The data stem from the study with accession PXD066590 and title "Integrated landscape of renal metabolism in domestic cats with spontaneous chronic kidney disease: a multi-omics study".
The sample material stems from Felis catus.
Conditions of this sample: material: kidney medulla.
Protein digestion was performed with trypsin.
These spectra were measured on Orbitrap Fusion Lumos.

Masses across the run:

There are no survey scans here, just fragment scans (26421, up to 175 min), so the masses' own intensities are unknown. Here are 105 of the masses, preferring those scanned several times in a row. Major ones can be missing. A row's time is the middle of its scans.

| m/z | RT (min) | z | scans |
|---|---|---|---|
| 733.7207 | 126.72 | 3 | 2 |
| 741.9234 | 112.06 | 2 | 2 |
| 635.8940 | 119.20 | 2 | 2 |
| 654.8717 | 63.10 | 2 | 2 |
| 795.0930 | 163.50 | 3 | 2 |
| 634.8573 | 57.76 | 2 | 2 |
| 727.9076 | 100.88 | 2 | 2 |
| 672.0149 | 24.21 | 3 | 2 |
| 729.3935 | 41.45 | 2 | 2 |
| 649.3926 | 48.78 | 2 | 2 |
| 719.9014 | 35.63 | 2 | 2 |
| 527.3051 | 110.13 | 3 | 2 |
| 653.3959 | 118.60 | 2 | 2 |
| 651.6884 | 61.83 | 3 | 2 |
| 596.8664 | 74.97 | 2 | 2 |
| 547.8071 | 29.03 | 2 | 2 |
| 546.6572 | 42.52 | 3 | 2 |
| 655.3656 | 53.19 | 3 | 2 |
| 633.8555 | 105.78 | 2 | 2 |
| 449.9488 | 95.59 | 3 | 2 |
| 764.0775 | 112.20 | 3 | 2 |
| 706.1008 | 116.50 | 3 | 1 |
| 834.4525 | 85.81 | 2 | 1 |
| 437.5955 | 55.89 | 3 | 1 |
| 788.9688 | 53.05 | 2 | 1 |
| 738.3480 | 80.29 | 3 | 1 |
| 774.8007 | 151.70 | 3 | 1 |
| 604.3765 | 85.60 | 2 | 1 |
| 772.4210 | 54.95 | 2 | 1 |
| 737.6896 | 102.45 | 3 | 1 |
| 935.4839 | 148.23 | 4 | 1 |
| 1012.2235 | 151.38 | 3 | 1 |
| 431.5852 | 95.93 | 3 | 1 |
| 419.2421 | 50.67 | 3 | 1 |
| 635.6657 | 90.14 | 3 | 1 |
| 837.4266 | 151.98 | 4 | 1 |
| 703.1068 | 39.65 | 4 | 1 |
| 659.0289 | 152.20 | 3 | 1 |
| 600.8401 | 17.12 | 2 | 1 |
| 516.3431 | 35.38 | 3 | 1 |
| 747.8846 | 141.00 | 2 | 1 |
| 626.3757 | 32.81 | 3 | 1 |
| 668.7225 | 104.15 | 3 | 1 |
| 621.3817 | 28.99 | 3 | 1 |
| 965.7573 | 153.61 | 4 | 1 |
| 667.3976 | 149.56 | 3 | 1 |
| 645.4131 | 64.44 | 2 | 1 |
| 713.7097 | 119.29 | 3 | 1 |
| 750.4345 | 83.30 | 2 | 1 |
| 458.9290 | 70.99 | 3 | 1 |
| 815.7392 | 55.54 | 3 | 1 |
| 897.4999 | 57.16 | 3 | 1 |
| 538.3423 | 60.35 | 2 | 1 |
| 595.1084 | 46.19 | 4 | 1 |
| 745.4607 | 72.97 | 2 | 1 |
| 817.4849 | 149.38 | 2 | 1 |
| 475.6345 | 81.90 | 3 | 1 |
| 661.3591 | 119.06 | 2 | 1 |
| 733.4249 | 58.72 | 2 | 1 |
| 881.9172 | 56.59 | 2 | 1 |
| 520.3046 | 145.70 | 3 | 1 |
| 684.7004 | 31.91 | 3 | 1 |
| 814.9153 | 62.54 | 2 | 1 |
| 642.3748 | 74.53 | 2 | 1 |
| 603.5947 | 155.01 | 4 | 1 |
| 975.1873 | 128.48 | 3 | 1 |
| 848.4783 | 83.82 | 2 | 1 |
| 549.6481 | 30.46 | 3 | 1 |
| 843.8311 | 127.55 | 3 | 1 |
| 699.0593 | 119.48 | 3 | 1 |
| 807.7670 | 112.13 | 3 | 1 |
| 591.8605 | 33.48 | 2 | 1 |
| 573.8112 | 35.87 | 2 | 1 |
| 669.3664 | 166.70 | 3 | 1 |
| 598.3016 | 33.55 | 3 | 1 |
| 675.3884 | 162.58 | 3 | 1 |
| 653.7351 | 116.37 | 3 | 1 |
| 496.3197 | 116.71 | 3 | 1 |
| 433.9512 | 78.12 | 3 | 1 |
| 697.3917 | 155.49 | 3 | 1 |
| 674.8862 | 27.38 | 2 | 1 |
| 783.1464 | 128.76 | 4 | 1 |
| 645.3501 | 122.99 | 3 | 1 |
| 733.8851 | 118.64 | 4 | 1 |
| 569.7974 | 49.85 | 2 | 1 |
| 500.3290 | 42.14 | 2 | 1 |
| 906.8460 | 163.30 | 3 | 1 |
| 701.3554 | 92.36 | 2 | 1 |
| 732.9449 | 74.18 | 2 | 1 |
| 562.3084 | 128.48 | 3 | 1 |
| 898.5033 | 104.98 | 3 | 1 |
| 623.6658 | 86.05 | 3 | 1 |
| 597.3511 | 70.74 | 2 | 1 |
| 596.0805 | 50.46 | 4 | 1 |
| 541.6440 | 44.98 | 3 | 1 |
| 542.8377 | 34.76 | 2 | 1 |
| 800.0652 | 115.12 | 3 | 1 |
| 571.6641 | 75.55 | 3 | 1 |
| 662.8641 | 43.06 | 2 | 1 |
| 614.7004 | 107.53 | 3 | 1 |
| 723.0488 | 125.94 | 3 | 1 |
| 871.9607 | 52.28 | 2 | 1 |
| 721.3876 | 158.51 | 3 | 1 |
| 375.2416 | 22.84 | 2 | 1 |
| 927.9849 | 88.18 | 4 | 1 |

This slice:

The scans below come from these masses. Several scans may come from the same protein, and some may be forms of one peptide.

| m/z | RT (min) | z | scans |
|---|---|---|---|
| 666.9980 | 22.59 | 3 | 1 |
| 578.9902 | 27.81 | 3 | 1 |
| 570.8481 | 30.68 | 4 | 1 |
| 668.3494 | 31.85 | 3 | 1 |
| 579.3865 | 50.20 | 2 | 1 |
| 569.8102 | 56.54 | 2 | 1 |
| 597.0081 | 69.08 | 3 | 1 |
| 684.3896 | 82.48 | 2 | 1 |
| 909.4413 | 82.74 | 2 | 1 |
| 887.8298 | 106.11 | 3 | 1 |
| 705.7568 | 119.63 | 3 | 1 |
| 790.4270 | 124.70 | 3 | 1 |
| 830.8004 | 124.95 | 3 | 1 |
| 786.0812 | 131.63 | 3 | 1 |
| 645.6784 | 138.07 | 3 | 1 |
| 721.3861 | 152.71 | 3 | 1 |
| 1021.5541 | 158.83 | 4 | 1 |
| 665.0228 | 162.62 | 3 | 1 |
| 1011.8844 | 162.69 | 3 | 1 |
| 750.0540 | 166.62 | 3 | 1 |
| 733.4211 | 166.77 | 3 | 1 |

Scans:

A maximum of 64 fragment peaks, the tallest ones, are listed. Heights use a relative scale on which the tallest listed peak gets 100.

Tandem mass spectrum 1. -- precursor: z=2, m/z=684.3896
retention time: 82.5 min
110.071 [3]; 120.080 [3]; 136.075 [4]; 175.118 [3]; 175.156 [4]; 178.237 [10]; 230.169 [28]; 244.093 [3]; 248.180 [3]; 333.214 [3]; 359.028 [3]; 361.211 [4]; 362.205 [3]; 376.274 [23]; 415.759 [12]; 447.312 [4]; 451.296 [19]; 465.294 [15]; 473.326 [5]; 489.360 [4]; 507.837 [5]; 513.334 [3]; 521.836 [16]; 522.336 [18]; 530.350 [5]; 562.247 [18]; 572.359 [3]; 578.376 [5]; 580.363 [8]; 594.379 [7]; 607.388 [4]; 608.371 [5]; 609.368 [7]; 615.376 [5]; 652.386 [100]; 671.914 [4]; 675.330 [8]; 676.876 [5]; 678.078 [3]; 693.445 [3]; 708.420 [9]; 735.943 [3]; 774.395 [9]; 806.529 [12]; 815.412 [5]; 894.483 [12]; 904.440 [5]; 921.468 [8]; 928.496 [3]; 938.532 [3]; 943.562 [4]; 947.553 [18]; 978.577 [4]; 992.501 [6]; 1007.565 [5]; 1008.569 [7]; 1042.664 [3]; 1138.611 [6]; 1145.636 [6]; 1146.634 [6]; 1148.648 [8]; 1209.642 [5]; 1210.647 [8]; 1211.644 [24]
Annotation: 376.274 = y1 +K(+229.16), 447.312 = y2 +A, 594.379 = y3 +F, 693.445 = y4 +V, 806.529 = y5 +L, 978.577 = y7 +GD, 562.247 = b3 +(+229.16)-C(+57.02)GD, 675.330 = b4 +L, 774.395 = b5 +V, 921.468 = b6 +F, 992.501 = b7 +A, 362.205 = a1, 120.080 = imm. F, 230.169 = intact tag
Top candidate: (+229.16)-C(+57.02)GDLVFAK(+229.16)
Chance of being right: 0.99
Protein: PWWP domain-containing protein (HDGF, A0ABI7X3L9)

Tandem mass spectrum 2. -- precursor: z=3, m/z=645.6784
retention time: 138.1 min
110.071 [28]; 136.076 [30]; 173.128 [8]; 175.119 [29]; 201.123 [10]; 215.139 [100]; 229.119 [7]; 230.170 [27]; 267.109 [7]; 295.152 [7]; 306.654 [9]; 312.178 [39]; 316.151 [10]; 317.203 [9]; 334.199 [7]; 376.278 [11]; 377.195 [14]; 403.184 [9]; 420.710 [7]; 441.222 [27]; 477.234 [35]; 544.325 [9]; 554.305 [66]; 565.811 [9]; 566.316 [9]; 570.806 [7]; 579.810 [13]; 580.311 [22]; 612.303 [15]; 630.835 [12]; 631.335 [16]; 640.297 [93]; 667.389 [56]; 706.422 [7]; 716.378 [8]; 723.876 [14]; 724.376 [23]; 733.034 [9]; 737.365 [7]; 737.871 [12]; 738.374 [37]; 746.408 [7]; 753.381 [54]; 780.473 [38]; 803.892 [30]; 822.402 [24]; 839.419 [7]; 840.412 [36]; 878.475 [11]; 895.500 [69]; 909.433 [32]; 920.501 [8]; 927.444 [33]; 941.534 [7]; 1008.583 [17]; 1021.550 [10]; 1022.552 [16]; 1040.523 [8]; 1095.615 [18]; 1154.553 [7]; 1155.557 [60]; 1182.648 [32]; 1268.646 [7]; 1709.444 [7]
Annotation: 175.119 = y1 +R, 312.178 = y2 +H, 441.222 = y3 +E, 554.305 = y4 +L, 667.389 = y5 +L, 334.199 = y5^2+, 780.473 = y6 +L, 895.500 = y7 +D, 1008.583 = y8 +L, 1095.615 = y9 +S, 1182.648 = y10 +S, 317.203 = b1 +(+229.16)-S, 477.234 = b2 +C(+57.02), 640.297 = b3 +Y, 753.381 = b4 +L, 840.412 = b5 +S, 927.444 = b6 +S, 1040.523 = b7 +L, 1155.557 = b8 +D, 1268.646 = b9 +L, 295.152 = y2-NH3, 878.475 = y7-NH3, 822.402 = b5-H2O, 909.433 = b6-H2O, 612.303 = a3, 173.128 = int. LS-CO, 201.123 = int. LS, 229.119 = int. LD, 267.109 = int. EH, 316.151 = int. SLD, 403.184 = int. SSLD, 110.071 = imm. H, 136.076 = imm. Y, 230.170 = intact tag
Top candidate: (+229.16)-SC(+57.02)YLSSLDLLLEHR
Chance of being right: 0.99
Protein: Macro domain-containing protein (MACROD1, A0ABI8AKX7)

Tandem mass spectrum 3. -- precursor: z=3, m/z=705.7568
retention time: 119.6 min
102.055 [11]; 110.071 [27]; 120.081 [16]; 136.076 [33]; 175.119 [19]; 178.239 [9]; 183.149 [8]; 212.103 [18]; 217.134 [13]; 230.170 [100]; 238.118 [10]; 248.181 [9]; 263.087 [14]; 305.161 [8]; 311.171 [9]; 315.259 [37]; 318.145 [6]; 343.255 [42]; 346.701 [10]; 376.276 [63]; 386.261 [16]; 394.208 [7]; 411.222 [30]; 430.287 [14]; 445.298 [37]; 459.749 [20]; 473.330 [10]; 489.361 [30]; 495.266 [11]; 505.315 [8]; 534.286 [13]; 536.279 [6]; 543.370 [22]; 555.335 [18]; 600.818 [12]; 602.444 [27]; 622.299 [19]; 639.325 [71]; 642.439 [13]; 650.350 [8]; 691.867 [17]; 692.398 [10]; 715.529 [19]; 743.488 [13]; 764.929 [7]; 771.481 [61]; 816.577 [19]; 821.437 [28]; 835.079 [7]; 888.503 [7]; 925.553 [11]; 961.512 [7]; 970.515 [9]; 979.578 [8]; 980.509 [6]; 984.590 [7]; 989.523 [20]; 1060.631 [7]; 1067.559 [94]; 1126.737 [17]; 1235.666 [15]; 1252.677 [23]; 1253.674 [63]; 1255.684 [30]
Annotation: 376.276 = y1 +K(+229.16), 489.361 = y2 +L, 602.444 = y3 +L, 715.529 = y4 +I, 816.577 = y5 +T, 1126.737 = y8 +PNV, 343.255 = b1 +(+229.16)-I, 555.335 = b3 +PD, 692.398 = b4 +H, 346.701 = b4^2+, 821.437 = b5 +E, 411.222 = b5^2+, 459.749 = b6^2+ +P, 989.523 = b7 +A, 495.266 = b7^2+, 600.818 = b9^2+ +PN, 650.350 = b10^2+ +V, 691.867 = b11-H2O^2+, 315.259 = a1, 311.171 = int. PNV, 102.055 = imm. E, 110.071 = imm. H, 230.170 = intact tag
Top candidate: (+229.16)-IPDHEPAPNVTILLK(+229.16)
Chance of being right: 0.99
Protein: Ribosome receptor lysine/proline rich domain-containing protein (RRBP1, A0ABI7VW46)

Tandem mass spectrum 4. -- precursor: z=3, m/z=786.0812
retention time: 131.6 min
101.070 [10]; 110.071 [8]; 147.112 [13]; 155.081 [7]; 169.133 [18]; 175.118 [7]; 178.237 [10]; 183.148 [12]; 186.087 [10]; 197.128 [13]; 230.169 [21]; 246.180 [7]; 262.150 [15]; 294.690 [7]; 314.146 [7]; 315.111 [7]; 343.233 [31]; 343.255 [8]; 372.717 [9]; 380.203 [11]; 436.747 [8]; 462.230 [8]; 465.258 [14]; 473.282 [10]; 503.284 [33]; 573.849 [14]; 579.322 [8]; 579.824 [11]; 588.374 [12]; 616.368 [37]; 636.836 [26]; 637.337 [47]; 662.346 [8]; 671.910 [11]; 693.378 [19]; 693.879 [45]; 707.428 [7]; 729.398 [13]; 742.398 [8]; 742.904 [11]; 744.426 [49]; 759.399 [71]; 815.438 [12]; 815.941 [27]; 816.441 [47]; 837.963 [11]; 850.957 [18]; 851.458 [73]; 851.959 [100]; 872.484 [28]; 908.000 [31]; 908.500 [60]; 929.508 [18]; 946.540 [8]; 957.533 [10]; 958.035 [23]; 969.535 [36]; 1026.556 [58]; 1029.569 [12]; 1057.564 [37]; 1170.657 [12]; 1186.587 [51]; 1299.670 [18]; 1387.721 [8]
Annotation: 175.118 = y1 +R, 262.150 = y2 +S, 462.230 = y4 +AE, 662.346 = y6 +SL, 759.399 = y7 +P, 380.203 = y7^2+, 436.747 = y8^2+ +L, 969.535 = y9 +P, 1026.556 = y10 +G, 1186.587 = y11 +C(+57.02), 1299.670 = y12 +L, 343.255 = b1 +(+229.16)-L, 503.284 = b2 +C(+57.02), 616.368 = b3 +I, 744.426 = b4 +Q, 872.484 = b5 +Q, 929.508 = b6 +G, 1057.564 = b7 +Q, 1170.657 = b8 +L, 588.374 = a3, 1029.569 = a7, 314.146 = int. QQG, 315.111 = int. C(+57.02)GP, 101.070 = imm. Q, 230.169 = intact tag
Top candidate: (+229.16)-LC(+57.02)IQQGQLC(+57.02)GPLPSLAESR
Chance of being right: 0.99
Protein: Nicotinate phosphoribosyltransferase (NAPRT, A0ABI7VUL0)

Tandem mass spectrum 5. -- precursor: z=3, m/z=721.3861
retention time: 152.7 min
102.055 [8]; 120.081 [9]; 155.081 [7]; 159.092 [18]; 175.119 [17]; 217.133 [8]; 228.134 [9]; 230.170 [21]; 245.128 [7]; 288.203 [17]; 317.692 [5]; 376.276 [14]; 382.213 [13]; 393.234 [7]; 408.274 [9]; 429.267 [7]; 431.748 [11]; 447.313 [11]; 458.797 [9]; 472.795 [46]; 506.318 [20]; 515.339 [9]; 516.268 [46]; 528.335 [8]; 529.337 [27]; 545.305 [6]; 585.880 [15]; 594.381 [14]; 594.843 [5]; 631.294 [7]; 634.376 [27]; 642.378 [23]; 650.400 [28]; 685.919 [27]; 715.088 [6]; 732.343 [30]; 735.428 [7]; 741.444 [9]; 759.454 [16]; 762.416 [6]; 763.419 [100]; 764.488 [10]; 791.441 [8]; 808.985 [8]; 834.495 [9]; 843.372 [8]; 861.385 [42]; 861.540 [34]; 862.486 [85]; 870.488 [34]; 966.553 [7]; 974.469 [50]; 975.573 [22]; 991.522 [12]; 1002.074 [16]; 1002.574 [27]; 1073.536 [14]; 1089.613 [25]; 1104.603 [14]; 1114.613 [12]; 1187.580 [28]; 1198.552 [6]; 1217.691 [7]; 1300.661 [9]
Annotation: 175.119 = y1 +R, 516.268 = y4 +GHF, 631.294 = y5 +D, 732.343 = y6 +T, 861.385 = y7 +E, 974.469 = y8 +L, 1073.536 = y9 +V, 1187.580 = y10 +N, 1300.661 = y11 +I, 393.234 = b1 +(+229.16)-Y, 506.318 = b2 +L, 634.376 = b3 +Q, 763.419 = b4 +E, 862.486 = b5 +V, 975.573 = b6 +I, 1089.613 = b7 +N, 843.372 = y7-H2O, 735.428 = a4, 834.495 = a5, 228.134 = int. IN, 102.055 = imm. E, 120.081 = imm. F, 230.170 = intact tag
Top candidate: (+229.16)-YLQEVINVLETDGHFR
Chance of being right: 0.99
Protein: Nucleobindin-1 (NUCB1, A0ABI8A8E5)
Likely interfering peptide: (+229.16)-AAGVNVEPFWPGLFAK(+229.16)/3 at m/z 721.08, with 376.276 = y1, 429.267 = b3, 447.313 = y2, 528.335 = b4, 594.381 = y3, 642.378 = b5, 741.444 = b6, 764.488 = y5, 861.540 = y6, 870.488 = b7, 1114.613 = b9

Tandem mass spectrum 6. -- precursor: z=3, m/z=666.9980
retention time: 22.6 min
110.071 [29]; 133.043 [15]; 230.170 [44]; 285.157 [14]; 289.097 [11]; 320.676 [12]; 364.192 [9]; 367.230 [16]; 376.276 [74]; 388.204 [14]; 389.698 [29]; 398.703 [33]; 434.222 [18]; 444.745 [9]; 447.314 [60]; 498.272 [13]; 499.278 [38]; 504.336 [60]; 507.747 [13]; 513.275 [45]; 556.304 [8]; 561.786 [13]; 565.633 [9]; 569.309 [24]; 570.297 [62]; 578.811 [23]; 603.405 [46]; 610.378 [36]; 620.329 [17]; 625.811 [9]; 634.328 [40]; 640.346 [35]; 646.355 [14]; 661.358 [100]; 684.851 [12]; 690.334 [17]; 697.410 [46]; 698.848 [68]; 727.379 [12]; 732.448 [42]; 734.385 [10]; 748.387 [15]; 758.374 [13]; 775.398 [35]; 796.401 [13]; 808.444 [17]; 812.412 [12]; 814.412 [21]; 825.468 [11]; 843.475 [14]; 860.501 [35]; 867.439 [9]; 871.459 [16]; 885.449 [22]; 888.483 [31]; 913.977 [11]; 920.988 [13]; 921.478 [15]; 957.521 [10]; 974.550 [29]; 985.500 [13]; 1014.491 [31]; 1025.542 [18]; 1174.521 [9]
Annotation: 376.276 = y1 +K(+229.16), 447.314 = y2 +A, 610.378 = y3 +Y, 697.410 = y4 +S, 825.468 = y5 +Q, 985.500 = y6 +C(+57.02), 367.230 = b1 +(+229.16)-H, 498.272 = b2 +M, 569.309 = b3 +A, 285.157 = b3^2+, 640.346 = b4 +A, 320.676 = b4^2+, 727.379 = b5 +S, 364.192 = b5^2+, 814.412 = b6 +S, 885.449 = b7 +A, 1014.491 = b8 +E, 507.747 = b8^2+, 1174.521 = b9 +C(+57.02), 808.444 = y5-NH3, 796.401 = b6-H2O, 398.703 = b6-H2O^2+, 867.439 = b7-H2O, 434.222 = b7-H2O^2+, 110.071 = imm. H, 133.043 = imm. C(cam), 230.170 = intact tag
Top candidate: (+229.16)-HMAASSAEC(+57.02)QSYAK(+229.16)
Chance of being right: 0.99
Protein: Ribosome receptor lysine/proline rich domain-containing protein (RRBP1, A0ABI7VW46)

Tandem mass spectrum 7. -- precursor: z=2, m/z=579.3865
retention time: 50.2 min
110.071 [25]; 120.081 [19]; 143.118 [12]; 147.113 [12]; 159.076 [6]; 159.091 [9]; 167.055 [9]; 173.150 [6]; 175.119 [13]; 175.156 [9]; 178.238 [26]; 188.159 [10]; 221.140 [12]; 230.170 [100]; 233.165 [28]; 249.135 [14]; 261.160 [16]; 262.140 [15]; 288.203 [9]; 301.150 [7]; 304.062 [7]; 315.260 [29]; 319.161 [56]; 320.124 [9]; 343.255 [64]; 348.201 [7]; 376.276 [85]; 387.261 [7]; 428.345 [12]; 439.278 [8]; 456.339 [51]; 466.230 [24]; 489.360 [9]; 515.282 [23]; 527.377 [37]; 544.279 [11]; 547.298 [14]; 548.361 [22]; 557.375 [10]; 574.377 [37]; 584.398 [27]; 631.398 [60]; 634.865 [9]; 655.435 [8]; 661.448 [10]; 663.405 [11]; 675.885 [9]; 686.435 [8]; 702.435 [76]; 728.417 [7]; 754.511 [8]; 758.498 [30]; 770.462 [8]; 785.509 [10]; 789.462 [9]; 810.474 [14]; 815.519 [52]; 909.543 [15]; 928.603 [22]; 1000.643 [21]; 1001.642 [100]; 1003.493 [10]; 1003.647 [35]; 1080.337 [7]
Annotation: 376.276 = y1 +K(+229.16), 574.377 = y3 +PT, 631.398 = y4 +G, 702.435 = y5 +A, 815.519 = y6 +I, 343.255 = b1 +(+229.16)-L, 456.339 = b2 +I, 527.377 = b3 +A, 584.398 = b4 +G, 315.260 = a1, 428.345 = a2, 230.170 = intact tag
Top candidate: (+229.16)-LIAGPTK(+229.16)
Chance of being right: 0.95
Protein: Nicotinate phosphoribosyltransferase (NAPRT, A0ABI7VUL0)

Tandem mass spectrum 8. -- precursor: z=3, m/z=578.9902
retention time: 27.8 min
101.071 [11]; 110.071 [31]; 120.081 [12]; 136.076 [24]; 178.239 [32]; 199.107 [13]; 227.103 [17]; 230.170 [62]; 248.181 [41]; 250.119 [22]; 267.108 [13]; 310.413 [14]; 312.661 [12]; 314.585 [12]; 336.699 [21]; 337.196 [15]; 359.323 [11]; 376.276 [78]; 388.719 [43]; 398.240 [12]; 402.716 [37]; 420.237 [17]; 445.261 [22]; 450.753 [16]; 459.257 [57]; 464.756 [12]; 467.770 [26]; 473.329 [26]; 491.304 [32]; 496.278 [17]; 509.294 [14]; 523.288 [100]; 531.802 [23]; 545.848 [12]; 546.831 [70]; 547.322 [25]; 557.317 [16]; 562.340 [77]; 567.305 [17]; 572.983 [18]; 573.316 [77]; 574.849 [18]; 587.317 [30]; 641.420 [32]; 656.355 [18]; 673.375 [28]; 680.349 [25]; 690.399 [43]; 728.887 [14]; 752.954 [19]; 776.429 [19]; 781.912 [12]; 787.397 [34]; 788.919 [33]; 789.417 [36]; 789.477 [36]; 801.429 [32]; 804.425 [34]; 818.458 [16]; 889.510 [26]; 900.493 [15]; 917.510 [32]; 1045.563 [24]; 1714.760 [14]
Annotation: 376.276 = y1 +K(+229.16), 491.304 = y2 +D, 562.340 = y3 +A, 690.399 = y4 +Q, 818.458 = y5 +Q, 337.196 = b4^2+, 804.425 = b5 +M, 402.716 = b5^2+, 917.510 = b6 +L, 459.257 = b6^2+, 1045.563 = b7 +Q, 523.288 = b7^2+, 587.317 = b8^2+ +Q, 680.349 = b10^2+ +AD, 336.699 = y4-H2O^2+, 801.429 = y5-NH3, 656.355 = b4-NH3, 787.397 = b5-NH3, 776.429 = a5, 889.510 = a6, 572.983 = p-H2O^3+, 573.316 = p-NH3^3+, 101.071 = imm. Q, 230.170 = intact tag
Top candidate: (+229.16)-RAESMLQQADK(+229.16)
Chance of being right: 0.99
Protein: Plastin-3 (PLS3, A0ABI7VY50)

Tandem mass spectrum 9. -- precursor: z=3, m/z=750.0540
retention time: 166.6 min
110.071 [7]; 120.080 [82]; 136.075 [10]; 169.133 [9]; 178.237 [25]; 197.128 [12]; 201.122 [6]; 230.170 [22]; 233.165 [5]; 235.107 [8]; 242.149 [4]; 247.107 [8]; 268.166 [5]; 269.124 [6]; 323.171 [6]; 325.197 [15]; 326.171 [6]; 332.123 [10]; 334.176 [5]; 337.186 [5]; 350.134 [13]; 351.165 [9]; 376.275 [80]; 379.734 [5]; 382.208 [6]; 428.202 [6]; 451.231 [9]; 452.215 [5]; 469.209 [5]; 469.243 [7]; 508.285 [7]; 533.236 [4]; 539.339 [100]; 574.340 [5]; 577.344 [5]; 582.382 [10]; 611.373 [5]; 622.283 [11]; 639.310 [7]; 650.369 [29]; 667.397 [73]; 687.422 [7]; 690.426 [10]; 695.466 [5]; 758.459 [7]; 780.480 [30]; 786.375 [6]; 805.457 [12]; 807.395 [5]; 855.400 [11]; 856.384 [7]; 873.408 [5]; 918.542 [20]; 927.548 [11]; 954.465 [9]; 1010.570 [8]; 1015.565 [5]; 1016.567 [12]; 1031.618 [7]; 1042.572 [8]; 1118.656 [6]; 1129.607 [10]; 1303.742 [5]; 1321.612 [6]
Annotation: 376.275 = y1 +K(+229.16), 539.339 = y2 +Y, 667.397 = y3 +Q, 780.480 = y4 +L, 927.548 = y5 +F, 1042.572 = y6 +D, 1129.607 = y7 +S, 269.124 = b3 +NGP, 639.310 = b7, 786.375 = b8 +F, 873.408 = b9 +S, 1321.612 = b13, 650.369 = y3-NH3, 351.165 = b4-NH3, 622.283 = b7-NH3, 855.400 = b9-H2O, 856.384 = b9-NH3, 954.465 = b10-H2O, 169.133 = int. PV-CO, 197.128 = int. PV, 235.107 = int. FS, 242.149 = int. LQ, 326.171 = int. PVE, 332.123 = int. FSD-H2O, 334.176 = int. FSV, 350.134 = int. FSD, 120.080 = imm. F, 136.075 = imm. Y, 230.170 = intact tag
Top candidate: NGPVEAAFSVFSDFLQYK(+229.16)
Chance of being right: 0.99
Protein: Cathepsin B (CTSB, A0ABI7WT34)

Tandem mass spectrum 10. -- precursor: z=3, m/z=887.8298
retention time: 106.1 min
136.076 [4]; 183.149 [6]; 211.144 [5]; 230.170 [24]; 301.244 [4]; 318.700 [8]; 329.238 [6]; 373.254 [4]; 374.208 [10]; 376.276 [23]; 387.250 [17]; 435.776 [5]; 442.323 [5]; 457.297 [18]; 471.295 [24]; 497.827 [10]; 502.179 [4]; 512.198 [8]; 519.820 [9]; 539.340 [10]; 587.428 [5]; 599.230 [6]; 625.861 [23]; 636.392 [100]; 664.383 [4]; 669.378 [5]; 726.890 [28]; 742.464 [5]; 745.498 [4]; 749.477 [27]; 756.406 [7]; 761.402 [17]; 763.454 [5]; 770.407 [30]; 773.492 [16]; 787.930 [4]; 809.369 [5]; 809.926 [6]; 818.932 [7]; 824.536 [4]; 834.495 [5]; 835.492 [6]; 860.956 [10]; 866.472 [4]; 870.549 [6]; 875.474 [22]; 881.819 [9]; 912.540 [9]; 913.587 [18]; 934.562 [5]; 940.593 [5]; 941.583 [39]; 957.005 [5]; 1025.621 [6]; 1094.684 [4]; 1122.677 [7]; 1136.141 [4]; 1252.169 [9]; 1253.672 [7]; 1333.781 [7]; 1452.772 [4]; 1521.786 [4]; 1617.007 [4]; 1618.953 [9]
Annotation: 376.276 = y1 +K(+229.16), 539.340 = y2 +Y, 636.392 = y3 +P, 318.700 = y3^2+, 749.477 = y4 +L, 912.540 = y5 +Y, 1025.621 = y6 +L, 1122.677 = y7 +P, 860.956 = y13^2+, 587.428 = b1 +(+229.16)-K(+229.16), 773.492 = b3 +GE, 387.250 = b3^2+, 870.549 = b4 +P, 435.776 = b4^2+, 941.583 = b5 +A, 471.295 = b5^2+, 519.820 = b6^2+ +P, 625.861 = b8^2+ +PD, 669.378 = b9^2+ +S, 1452.772 = b10 +D, 726.890 = b10^2+, 770.407 = b11^2+ +S, 818.932 = b12^2+ +P, 875.474 = b13^2+ +L, 957.005 = b14^2+ +Y, 1521.786 = b11-H2O, 761.402 = b11-H2O^2+, 809.926 = b12-H2O^2+, 866.472 = b13-H2O^2+, 745.498 = a3, 913.587 = a5, 881.819 = p-H2O^3+, 183.149 = int. PL-CO, 211.144 = int. PL, 374.208 = int. PLY, 502.179 = int. PDSDS, 512.198 = int. PPDSD, 599.230 = int. PPDSDS, 136.076 = imm. Y, 230.170 = intact tag
Top candidate: (+229.16)-K(+229.16)GEPAPPDSDSPLYLPYK(+229.16)
Chance of being right: 0.99
Protein: Ribosome receptor lysine/proline rich domain-containing protein (RRBP1, A0ABI7VW46)

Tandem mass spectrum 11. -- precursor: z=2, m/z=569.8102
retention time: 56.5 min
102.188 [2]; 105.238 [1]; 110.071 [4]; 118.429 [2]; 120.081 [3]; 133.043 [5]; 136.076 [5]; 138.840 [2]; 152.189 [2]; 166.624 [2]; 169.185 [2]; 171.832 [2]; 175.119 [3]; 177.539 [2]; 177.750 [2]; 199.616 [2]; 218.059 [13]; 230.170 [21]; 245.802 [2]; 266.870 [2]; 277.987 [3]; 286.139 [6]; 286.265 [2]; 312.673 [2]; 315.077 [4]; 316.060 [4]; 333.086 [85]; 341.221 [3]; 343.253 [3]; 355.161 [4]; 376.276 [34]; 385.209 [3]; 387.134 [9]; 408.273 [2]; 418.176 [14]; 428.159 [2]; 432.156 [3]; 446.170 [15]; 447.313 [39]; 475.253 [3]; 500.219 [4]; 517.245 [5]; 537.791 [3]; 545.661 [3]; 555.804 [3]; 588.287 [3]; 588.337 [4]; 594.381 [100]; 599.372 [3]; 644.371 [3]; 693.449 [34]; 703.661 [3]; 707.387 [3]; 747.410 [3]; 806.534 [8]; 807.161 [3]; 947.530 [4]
Compared with scan 1, the neutral mass is about 229.16 Da lighter. Shared peaks include scan 1's y1, y2, y3, y4 and y5. Shifted by that mass: scan 1's b3 to 333.086, b4 to 446.170.
Annotation: 376.276 = y1 +K(+229.16), 447.313 = y2 +A, 594.381 = y3 +F, 693.449 = y4 +V, 806.534 = y5 +L, 218.059 = b2 +C(+57.02)G, 333.086 = b3 +D, 446.170 = b4 +L, 315.077 = b3-H2O, 428.159 = b4-H2O, 133.043 = a1, 418.176 = a4, 286.139 = int. GDL, 385.209 = int. GDLV, 475.253 = int. DLVF, 120.081 = imm. F, 230.170 = intact tag
Top candidate: C(+57.02)GDLVFAK(+229.16)
Chance of being right: 0.99
Protein: PWWP domain-containing protein (HDGF, A0ABI7X3L9)

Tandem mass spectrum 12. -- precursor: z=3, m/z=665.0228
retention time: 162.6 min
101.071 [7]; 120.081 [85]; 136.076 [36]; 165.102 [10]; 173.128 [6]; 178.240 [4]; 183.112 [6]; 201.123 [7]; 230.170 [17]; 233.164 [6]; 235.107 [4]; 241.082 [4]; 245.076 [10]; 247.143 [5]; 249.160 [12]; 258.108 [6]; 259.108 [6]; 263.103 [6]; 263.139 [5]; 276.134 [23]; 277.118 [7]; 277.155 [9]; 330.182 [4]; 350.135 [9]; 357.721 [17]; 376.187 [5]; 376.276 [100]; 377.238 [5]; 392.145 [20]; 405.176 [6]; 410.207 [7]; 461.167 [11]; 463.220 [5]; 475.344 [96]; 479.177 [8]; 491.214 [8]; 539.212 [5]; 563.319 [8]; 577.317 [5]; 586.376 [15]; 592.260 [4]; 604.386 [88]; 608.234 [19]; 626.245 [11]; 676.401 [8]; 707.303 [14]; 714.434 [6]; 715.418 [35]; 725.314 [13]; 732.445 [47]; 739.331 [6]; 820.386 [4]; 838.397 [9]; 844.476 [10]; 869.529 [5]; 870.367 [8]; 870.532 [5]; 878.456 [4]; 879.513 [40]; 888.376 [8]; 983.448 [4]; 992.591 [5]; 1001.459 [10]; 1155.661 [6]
Annotation: 376.276 = y1 +K(+229.16), 475.344 = y2 +V, 604.386 = y3 +E, 732.445 = y4 +Q, 879.513 = y5 +F, 992.591 = y6 +I, 1155.661 = y7 +Y, 201.123 = b2 +IS, 463.220 = b4 +FD, 592.260 = b5 +E, 739.331 = b6 +F, 838.397 = b7 +V, 1001.459 = b8 +Y, 586.376 = y3-H2O, 714.434 = y4-H2O, 715.418 = y4-NH3, 357.721 = y4-H2O^2+, 183.112 = b2-H2O, 330.182 = b3-H2O, 820.386 = b7-H2O, 983.448 = b8-H2O, 173.128 = a2, 235.107 = int. SF, 245.076 = int. DE, 247.143 = int. FV, 249.160 = int. YI-CO, 258.108 = int. QE, 259.108 = int. EF-H2O, 263.103 = int. FD, 263.139 = int. VY, 276.134 = int. FQ, 277.118 = int. EF, 277.155 = int. YI, 350.135 = int. SFD, 376.187 = int. EFV, 392.145 = int. FDE, 405.176 = int. FQE, 410.207 = int. FVY, 479.177 = int. SFDE, 491.214 = int. DEFV, 539.212 = int. FDEF, 101.071 = imm. Q, 120.081 = imm. F, 136.076 = imm. Y, 230.170 = intact tag
Top candidate: ISFDEFVYIFQEVK(+229.16)
Chance of being right: 0.99
Protein: Plastin-3 (PLS3, A0ABI7VY50)

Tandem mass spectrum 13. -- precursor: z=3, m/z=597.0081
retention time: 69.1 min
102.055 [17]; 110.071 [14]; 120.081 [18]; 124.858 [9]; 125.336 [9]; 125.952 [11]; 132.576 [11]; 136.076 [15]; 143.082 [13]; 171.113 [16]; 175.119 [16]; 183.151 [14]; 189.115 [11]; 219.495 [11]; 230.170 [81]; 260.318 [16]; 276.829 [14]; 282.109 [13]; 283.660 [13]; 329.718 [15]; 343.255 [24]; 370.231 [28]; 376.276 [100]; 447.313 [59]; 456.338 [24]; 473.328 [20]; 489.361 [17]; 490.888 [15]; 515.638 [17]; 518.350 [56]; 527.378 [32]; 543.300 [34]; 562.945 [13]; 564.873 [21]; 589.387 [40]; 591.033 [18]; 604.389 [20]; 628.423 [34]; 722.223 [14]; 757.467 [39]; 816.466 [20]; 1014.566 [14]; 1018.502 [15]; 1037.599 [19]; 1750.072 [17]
Annotation: 376.276 = y1 +K(+229.16), 447.313 = y2 +A, 518.350 = y3 +A, 589.387 = y4 +A, 343.255 = b1 +(+229.16)-L, 456.338 = b2 +L, 527.378 = b3 +A, 628.423 = b4 +T, 757.467 = b5 +E, 1014.566 = b7 +QE, 143.082 = int. AA, 102.055 = imm. E, 230.170 = intact tag
Top candidate: (+229.16)-LLATEQEDAAAAK(+229.16)
Chance of being right: 0.99
Protein: Ribosome receptor lysine/proline rich domain-containing protein (RRBP1, A0ABI7VW46)

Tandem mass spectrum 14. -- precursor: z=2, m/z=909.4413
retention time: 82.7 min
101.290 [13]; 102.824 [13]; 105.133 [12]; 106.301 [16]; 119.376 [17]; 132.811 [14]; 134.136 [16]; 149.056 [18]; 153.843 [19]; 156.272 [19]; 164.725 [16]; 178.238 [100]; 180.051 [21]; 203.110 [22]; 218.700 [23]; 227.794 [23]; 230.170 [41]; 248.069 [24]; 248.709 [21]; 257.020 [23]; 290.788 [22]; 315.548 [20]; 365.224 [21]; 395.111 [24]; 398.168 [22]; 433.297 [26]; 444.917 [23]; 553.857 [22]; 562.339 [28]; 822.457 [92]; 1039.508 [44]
Annotation: 1039.508 = b7, 230.170 = intact tag
Top candidate: (+229.16)-C(+57.02)QFGGM(+15.99)LNGSLEIF
Chance of being right: 0.60
Protein: Sulfatase N-terminal domain-containing protein (ARSG, A0ABI7WZR4), if the peptide is right

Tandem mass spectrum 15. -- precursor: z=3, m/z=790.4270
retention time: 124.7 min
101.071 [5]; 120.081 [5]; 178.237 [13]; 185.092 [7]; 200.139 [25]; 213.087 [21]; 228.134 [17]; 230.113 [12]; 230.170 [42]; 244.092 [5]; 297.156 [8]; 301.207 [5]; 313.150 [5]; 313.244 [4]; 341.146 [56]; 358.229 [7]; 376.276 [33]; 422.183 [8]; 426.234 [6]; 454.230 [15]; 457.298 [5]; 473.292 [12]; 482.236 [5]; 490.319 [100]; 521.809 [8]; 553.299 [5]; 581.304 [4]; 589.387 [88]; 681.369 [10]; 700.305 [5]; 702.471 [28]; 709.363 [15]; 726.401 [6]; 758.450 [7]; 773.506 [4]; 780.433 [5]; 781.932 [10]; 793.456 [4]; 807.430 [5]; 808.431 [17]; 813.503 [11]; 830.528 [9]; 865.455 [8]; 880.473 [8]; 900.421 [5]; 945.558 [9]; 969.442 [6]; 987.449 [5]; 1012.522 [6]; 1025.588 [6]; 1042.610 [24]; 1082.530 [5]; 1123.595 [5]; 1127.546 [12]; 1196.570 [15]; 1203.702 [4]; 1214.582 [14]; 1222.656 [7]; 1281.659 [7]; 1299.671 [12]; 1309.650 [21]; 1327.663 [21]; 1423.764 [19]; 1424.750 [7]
Annotation: -
Top candidate: unknown

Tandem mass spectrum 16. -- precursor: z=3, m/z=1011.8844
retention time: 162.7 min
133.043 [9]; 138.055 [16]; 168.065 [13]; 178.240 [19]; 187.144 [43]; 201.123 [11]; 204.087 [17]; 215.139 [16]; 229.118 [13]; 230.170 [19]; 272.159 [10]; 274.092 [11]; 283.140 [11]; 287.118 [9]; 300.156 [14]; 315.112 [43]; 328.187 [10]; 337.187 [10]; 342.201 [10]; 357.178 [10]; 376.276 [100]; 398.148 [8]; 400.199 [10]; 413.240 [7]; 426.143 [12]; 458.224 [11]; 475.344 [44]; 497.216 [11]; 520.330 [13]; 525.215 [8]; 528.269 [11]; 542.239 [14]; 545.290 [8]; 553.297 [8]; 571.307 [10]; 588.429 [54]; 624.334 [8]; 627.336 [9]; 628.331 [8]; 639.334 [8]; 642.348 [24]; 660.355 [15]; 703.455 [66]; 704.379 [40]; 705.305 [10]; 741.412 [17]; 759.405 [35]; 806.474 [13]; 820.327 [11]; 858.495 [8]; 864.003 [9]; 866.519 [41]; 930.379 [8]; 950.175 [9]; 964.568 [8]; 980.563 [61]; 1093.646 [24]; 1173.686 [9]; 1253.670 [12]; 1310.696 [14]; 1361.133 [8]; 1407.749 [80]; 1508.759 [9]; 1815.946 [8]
Annotation: 376.276 = y1 +K(+229.16), 475.344 = y2 +V, 588.429 = y3 +L, 703.455 = y4 +D, 866.519 = y5 +Y, 980.563 = y6 +N, 1093.646 = y7 +I, 1253.670 = y8 +C(+57.02), 627.336 = y8^2+, 1310.696 = y9 +G, 1407.749 = y10 +P, 704.379 = y10^2+, 215.139 = b2 +TI, 660.355 = b7, 858.495 = b9 +VV, 759.405 = y11-H2O^2+, 458.224 = b5-H2O, 571.307 = b6-H2O, 642.348 = b7-H2O, 741.412 = b8-H2O, 187.144 = a2, 201.123 = int. IS, 229.118 = int. DL, 272.159 = int. SLA, 283.140 = int. QPG, 300.156 = int. IDA, 315.112 = int. PGC(+57.02), 328.187 = int. VDL, 342.201 = int. DLI, 413.240 = int. LIDA, 542.239 = int. PGC(+57.02)IN, 705.305 = int. PGC(+57.02)INY, 133.043 = imm. C(cam), 230.170 = intact tag
Top candidate: TISSSLAVVDLIDAIQPGC(+57.02)INYDLVK(+229.16)
Chance of being right: 0.99
Protein: Plastin-3 (PLS3, A0ABI7VY50)

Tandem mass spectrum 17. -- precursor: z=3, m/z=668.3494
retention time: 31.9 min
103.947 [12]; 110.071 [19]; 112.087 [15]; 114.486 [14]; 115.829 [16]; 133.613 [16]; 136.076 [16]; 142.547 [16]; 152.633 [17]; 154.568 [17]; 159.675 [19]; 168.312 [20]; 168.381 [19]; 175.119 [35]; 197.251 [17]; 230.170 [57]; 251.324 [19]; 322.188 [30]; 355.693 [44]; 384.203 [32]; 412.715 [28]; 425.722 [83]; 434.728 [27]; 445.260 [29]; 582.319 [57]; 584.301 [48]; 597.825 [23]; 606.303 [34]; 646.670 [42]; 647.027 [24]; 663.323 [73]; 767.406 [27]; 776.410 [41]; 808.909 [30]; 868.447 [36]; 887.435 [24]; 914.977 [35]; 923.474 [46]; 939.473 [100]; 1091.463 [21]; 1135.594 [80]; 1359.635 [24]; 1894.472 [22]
Annotation: 175.119 = y1 +R, 606.303 = y6, 663.323 = y7 +G, 776.410 = y8 +L, 939.473 = y9 +Y, 1135.594 = y11 +PV, 445.260 = b2 +(+229.16)-SQ, 582.319 = b3 +H, 355.693 = b4^2+ +Q, 767.406 = b5 +G, 384.203 = b5^2+, 868.447 = b6 +T, 434.728 = b6^2+, 425.722 = b6-H2O^2+, 110.071 = imm. H, 112.087 = imm. R-NH3, 136.076 = imm. Y, 230.170 = intact tag
Top candidate: (+229.16)-SQHQGTPVYLGATAGMR
Chance of being right: 0.99
Protein: Ectonucleoside triphosphate diphosphohydrolase 1 (ENTPD1, A0ABI7WXF9)

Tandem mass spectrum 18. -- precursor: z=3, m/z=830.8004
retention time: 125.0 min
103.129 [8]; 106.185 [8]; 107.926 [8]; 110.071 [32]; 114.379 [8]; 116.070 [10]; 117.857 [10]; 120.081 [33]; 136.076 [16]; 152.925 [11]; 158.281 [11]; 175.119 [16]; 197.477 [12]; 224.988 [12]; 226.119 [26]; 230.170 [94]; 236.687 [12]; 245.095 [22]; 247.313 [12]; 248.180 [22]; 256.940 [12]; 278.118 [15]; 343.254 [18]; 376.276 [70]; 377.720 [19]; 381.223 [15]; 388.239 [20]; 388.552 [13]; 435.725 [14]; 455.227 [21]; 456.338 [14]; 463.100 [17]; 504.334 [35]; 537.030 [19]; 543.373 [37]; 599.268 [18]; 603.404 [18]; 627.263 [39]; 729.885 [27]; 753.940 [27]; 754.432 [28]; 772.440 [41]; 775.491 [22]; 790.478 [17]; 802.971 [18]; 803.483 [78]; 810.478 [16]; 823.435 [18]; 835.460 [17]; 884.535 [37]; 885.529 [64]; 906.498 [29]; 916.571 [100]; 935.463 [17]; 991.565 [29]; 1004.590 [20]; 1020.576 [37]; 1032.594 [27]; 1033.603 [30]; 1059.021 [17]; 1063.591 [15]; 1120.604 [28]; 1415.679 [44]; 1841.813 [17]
Annotation: 376.276 = y1 +K(+229.16), 504.334 = y2 +Q, 603.404 = y3 +V, 991.565 = y7, 1120.604 = y8 +E, 343.254 = b1 +(+229.16)-L, 456.338 = b2 +L, 543.373 = b3 +S, 803.483 = b5 +PY, 916.571 = b6 +I, 775.491 = a5, 455.227 = int. PQTQ, 136.076 = imm. Y, 230.170 = intact tag
Top candidate: (+229.16)-LLSPYIPQTQETESAVQK(+229.16)
Chance of being right: 0.99
Protein: DMAP1-binding domain-containing protein (DIP2B, A0ABI8AD05)

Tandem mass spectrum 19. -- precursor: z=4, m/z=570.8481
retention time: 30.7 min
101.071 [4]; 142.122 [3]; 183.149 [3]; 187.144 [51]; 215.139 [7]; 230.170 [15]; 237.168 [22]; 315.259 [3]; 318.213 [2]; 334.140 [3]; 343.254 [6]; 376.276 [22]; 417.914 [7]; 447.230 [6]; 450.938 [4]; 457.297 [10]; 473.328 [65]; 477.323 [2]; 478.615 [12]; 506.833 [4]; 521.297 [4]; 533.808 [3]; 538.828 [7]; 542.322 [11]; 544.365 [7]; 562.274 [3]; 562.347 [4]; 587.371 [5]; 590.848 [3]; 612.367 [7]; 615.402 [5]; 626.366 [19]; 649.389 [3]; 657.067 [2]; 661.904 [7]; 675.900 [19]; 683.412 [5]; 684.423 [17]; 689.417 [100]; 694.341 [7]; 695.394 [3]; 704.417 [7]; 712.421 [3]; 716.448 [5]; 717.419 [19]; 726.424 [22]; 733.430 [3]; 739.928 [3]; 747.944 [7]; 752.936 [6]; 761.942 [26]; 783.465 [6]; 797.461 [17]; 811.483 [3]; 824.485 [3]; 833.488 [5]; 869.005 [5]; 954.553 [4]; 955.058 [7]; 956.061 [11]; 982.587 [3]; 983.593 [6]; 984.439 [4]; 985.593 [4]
Annotation: 376.276 = y1 +K(+229.16), 473.328 = y2 +P, 237.168 = y2^2+, 544.365 = y3 +A, 615.402 = y4 +A, 716.448 = y5 +T, 983.593 = y8 +PAV, 657.067 = y14^3+, 689.417 = y15^3+ +P, 215.139 = b2 +TI, 649.389 = b9^2+, 733.430 = b11^2+ +PA, 833.488 = b13^2+ +VT, 869.005 = b14^2+ +A, 824.485 = b13-H2O^2+, 187.144 = a2, 230.170 = intact tag
Top candidate: TIPITREEK(+229.16)PAVTAAPK(+229.16)
Chance of being right: 0.99
Protein: Alpha-crystallin B chain (CRYAB, A0ABI7Z4K2)

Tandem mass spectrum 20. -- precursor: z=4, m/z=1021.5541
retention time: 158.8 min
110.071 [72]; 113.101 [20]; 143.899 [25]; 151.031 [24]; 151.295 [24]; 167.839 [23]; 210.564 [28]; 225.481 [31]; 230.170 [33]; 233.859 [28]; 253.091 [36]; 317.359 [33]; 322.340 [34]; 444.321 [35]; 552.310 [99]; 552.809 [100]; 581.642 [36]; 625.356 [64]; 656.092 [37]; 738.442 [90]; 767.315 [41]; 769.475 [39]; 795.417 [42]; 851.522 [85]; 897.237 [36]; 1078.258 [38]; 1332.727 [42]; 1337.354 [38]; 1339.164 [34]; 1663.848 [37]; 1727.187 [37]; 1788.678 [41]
Annotation: 1332.727 = y19^2+, 625.356 = b3 +(+229.16)-TFF, 738.442 = b4 +I, 851.522 = b5 +L, 552.310 = b7^2+ +HD, 795.417 = b12^2+, 110.071 = imm. H, 230.170 = intact tag, 552.809 = b7^2+ iso1
Top candidate: (+229.16)-TFFILHDINSDGVLDEQELEALFTK(+229.16)ELEK(+229.16) selected as M+2
Chance of being right: 0.55
Protein: Nucleobindin-1 (NUCB1, A0ABI8A8E5), if the peptide is right

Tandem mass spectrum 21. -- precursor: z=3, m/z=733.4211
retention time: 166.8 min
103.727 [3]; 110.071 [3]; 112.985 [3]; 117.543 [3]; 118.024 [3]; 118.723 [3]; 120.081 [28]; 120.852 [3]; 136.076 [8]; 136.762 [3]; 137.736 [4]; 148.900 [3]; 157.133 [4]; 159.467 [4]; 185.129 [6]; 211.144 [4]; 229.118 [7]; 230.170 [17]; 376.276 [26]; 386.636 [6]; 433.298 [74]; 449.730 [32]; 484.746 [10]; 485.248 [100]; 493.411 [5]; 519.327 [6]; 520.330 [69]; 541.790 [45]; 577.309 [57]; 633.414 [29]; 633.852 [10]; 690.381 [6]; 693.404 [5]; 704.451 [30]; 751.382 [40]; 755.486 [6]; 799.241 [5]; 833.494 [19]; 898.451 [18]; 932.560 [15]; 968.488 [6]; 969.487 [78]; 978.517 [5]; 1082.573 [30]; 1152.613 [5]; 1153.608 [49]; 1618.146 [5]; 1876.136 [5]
Annotation: 376.276 = y1 +K(+229.16), 433.298 = y2 +G, 520.330 = y3 +S, 633.414 = y4 +L, 704.451 = y5 +A, 833.494 = y6 +E, 932.560 = y7 +V, 751.382 = b5, 898.451 = b6 +F, 969.487 = b7 +A, 1082.573 = b8 +L, 1153.608 = b9 +A, 157.133 = int. AL-CO, 185.129 = int. AL, 229.118 = int. VE, 120.081 = imm. F, 230.170 = intact tag
Top candidate: (+229.16)-GTSFEFALAIVEALSGK(+229.16)
Chance of being right: 0.99
Protein: DJ-1/PfpI domain-containing protein (PARK7, A0ABI7ZWL6)

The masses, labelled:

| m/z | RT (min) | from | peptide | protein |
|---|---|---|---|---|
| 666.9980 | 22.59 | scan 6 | (+229.16)-HMAASSAEC(+57.02)QSYAK(+229.16) | RRBP1 |
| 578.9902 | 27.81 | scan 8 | (+229.16)-RAESMLQQADK(+229.16) | PLS3 |
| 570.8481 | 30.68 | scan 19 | TIPITREEK(+229.16)PAVTAAPK(+229.16) | CRYAB |
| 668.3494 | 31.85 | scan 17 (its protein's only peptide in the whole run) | (+229.16)-SQHQGTPVYLGATAGMR | ENTPD1 (rests on one peptide) |
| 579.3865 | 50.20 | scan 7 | (+229.16)-LIAGPTK(+229.16) | NAPRT |
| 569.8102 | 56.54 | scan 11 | C(+57.02)GDLVFAK(+229.16) | HDGF |
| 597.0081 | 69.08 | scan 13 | (+229.16)-LLATEQEDAAAAK(+229.16) | RRBP1 |
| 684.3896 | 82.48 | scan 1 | (+229.16)-C(+57.02)GDLVFAK(+229.16) | HDGF |
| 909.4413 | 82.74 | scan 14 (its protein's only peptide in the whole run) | (+229.16)-C(+57.02)QFGGM(+15.99)LNGSLEIF (uncertain) | ARSG, if the peptide is right (rests on one peptide) |
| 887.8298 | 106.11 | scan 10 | (+229.16)-K(+229.16)GEPAPPDSDSPLYLPYK(+229.16) | RRBP1 |
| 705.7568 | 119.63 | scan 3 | (+229.16)-IPDHEPAPNVTILLK(+229.16) | RRBP1 |
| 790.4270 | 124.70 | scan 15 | unassigned | - |
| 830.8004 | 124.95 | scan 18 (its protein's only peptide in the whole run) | (+229.16)-LLSPYIPQTQETESAVQK(+229.16) | DIP2B (rests on one peptide) |
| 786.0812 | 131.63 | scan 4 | (+229.16)-LC(+57.02)IQQGQLC(+57.02)GPLPSLAESR | NAPRT |
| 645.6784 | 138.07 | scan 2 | (+229.16)-SC(+57.02)YLSSLDLLLEHR | MACROD1 |
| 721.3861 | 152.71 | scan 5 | (+229.16)-YLQEVINVLETDGHFR | NUCB1 |
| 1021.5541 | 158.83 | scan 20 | (+229.16)-TFFILHDINSDGVLDEQELEALFTK(+229.16)ELEK(+229.16) selected as M+2 (uncertain) | NUCB1, if the peptide is right |
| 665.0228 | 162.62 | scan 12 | ISFDEFVYIFQEVK(+229.16) | PLS3 |
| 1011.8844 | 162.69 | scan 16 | TISSSLAVVDLIDAIQPGC(+57.02)INYDLVK(+229.16) | PLS3 |
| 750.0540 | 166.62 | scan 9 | NGPVEAAFSVFSDFLQYK(+229.16) | CTSB |
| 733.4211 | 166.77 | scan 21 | (+229.16)-GTSFEFALAIVEALSGK(+229.16) | PARK7 |

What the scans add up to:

- Scans 3, 6, 10 and 13: 4 peptides of Ribosome receptor lysine/proline rich domain-containing protein (RRBP1, A0ABI7VW46). These scans cover residues 189-203, 701-718, 775-787 and 1272-1285 of its 1474 residues.
- Scans 4 and 7: 2 peptides of Nicotinate phosphoribosyltransferase (NAPRT, A0ABI7VUL0). These scans cover residues 157-163 and 476-494 of its 538 residues.
- Scans 8, 12 and 16: 3 peptides of Plastin-3 (PLS3, A0ABI7VY50). These scans cover residues 72-85, 345-355 and 557-582 of its 639 residues.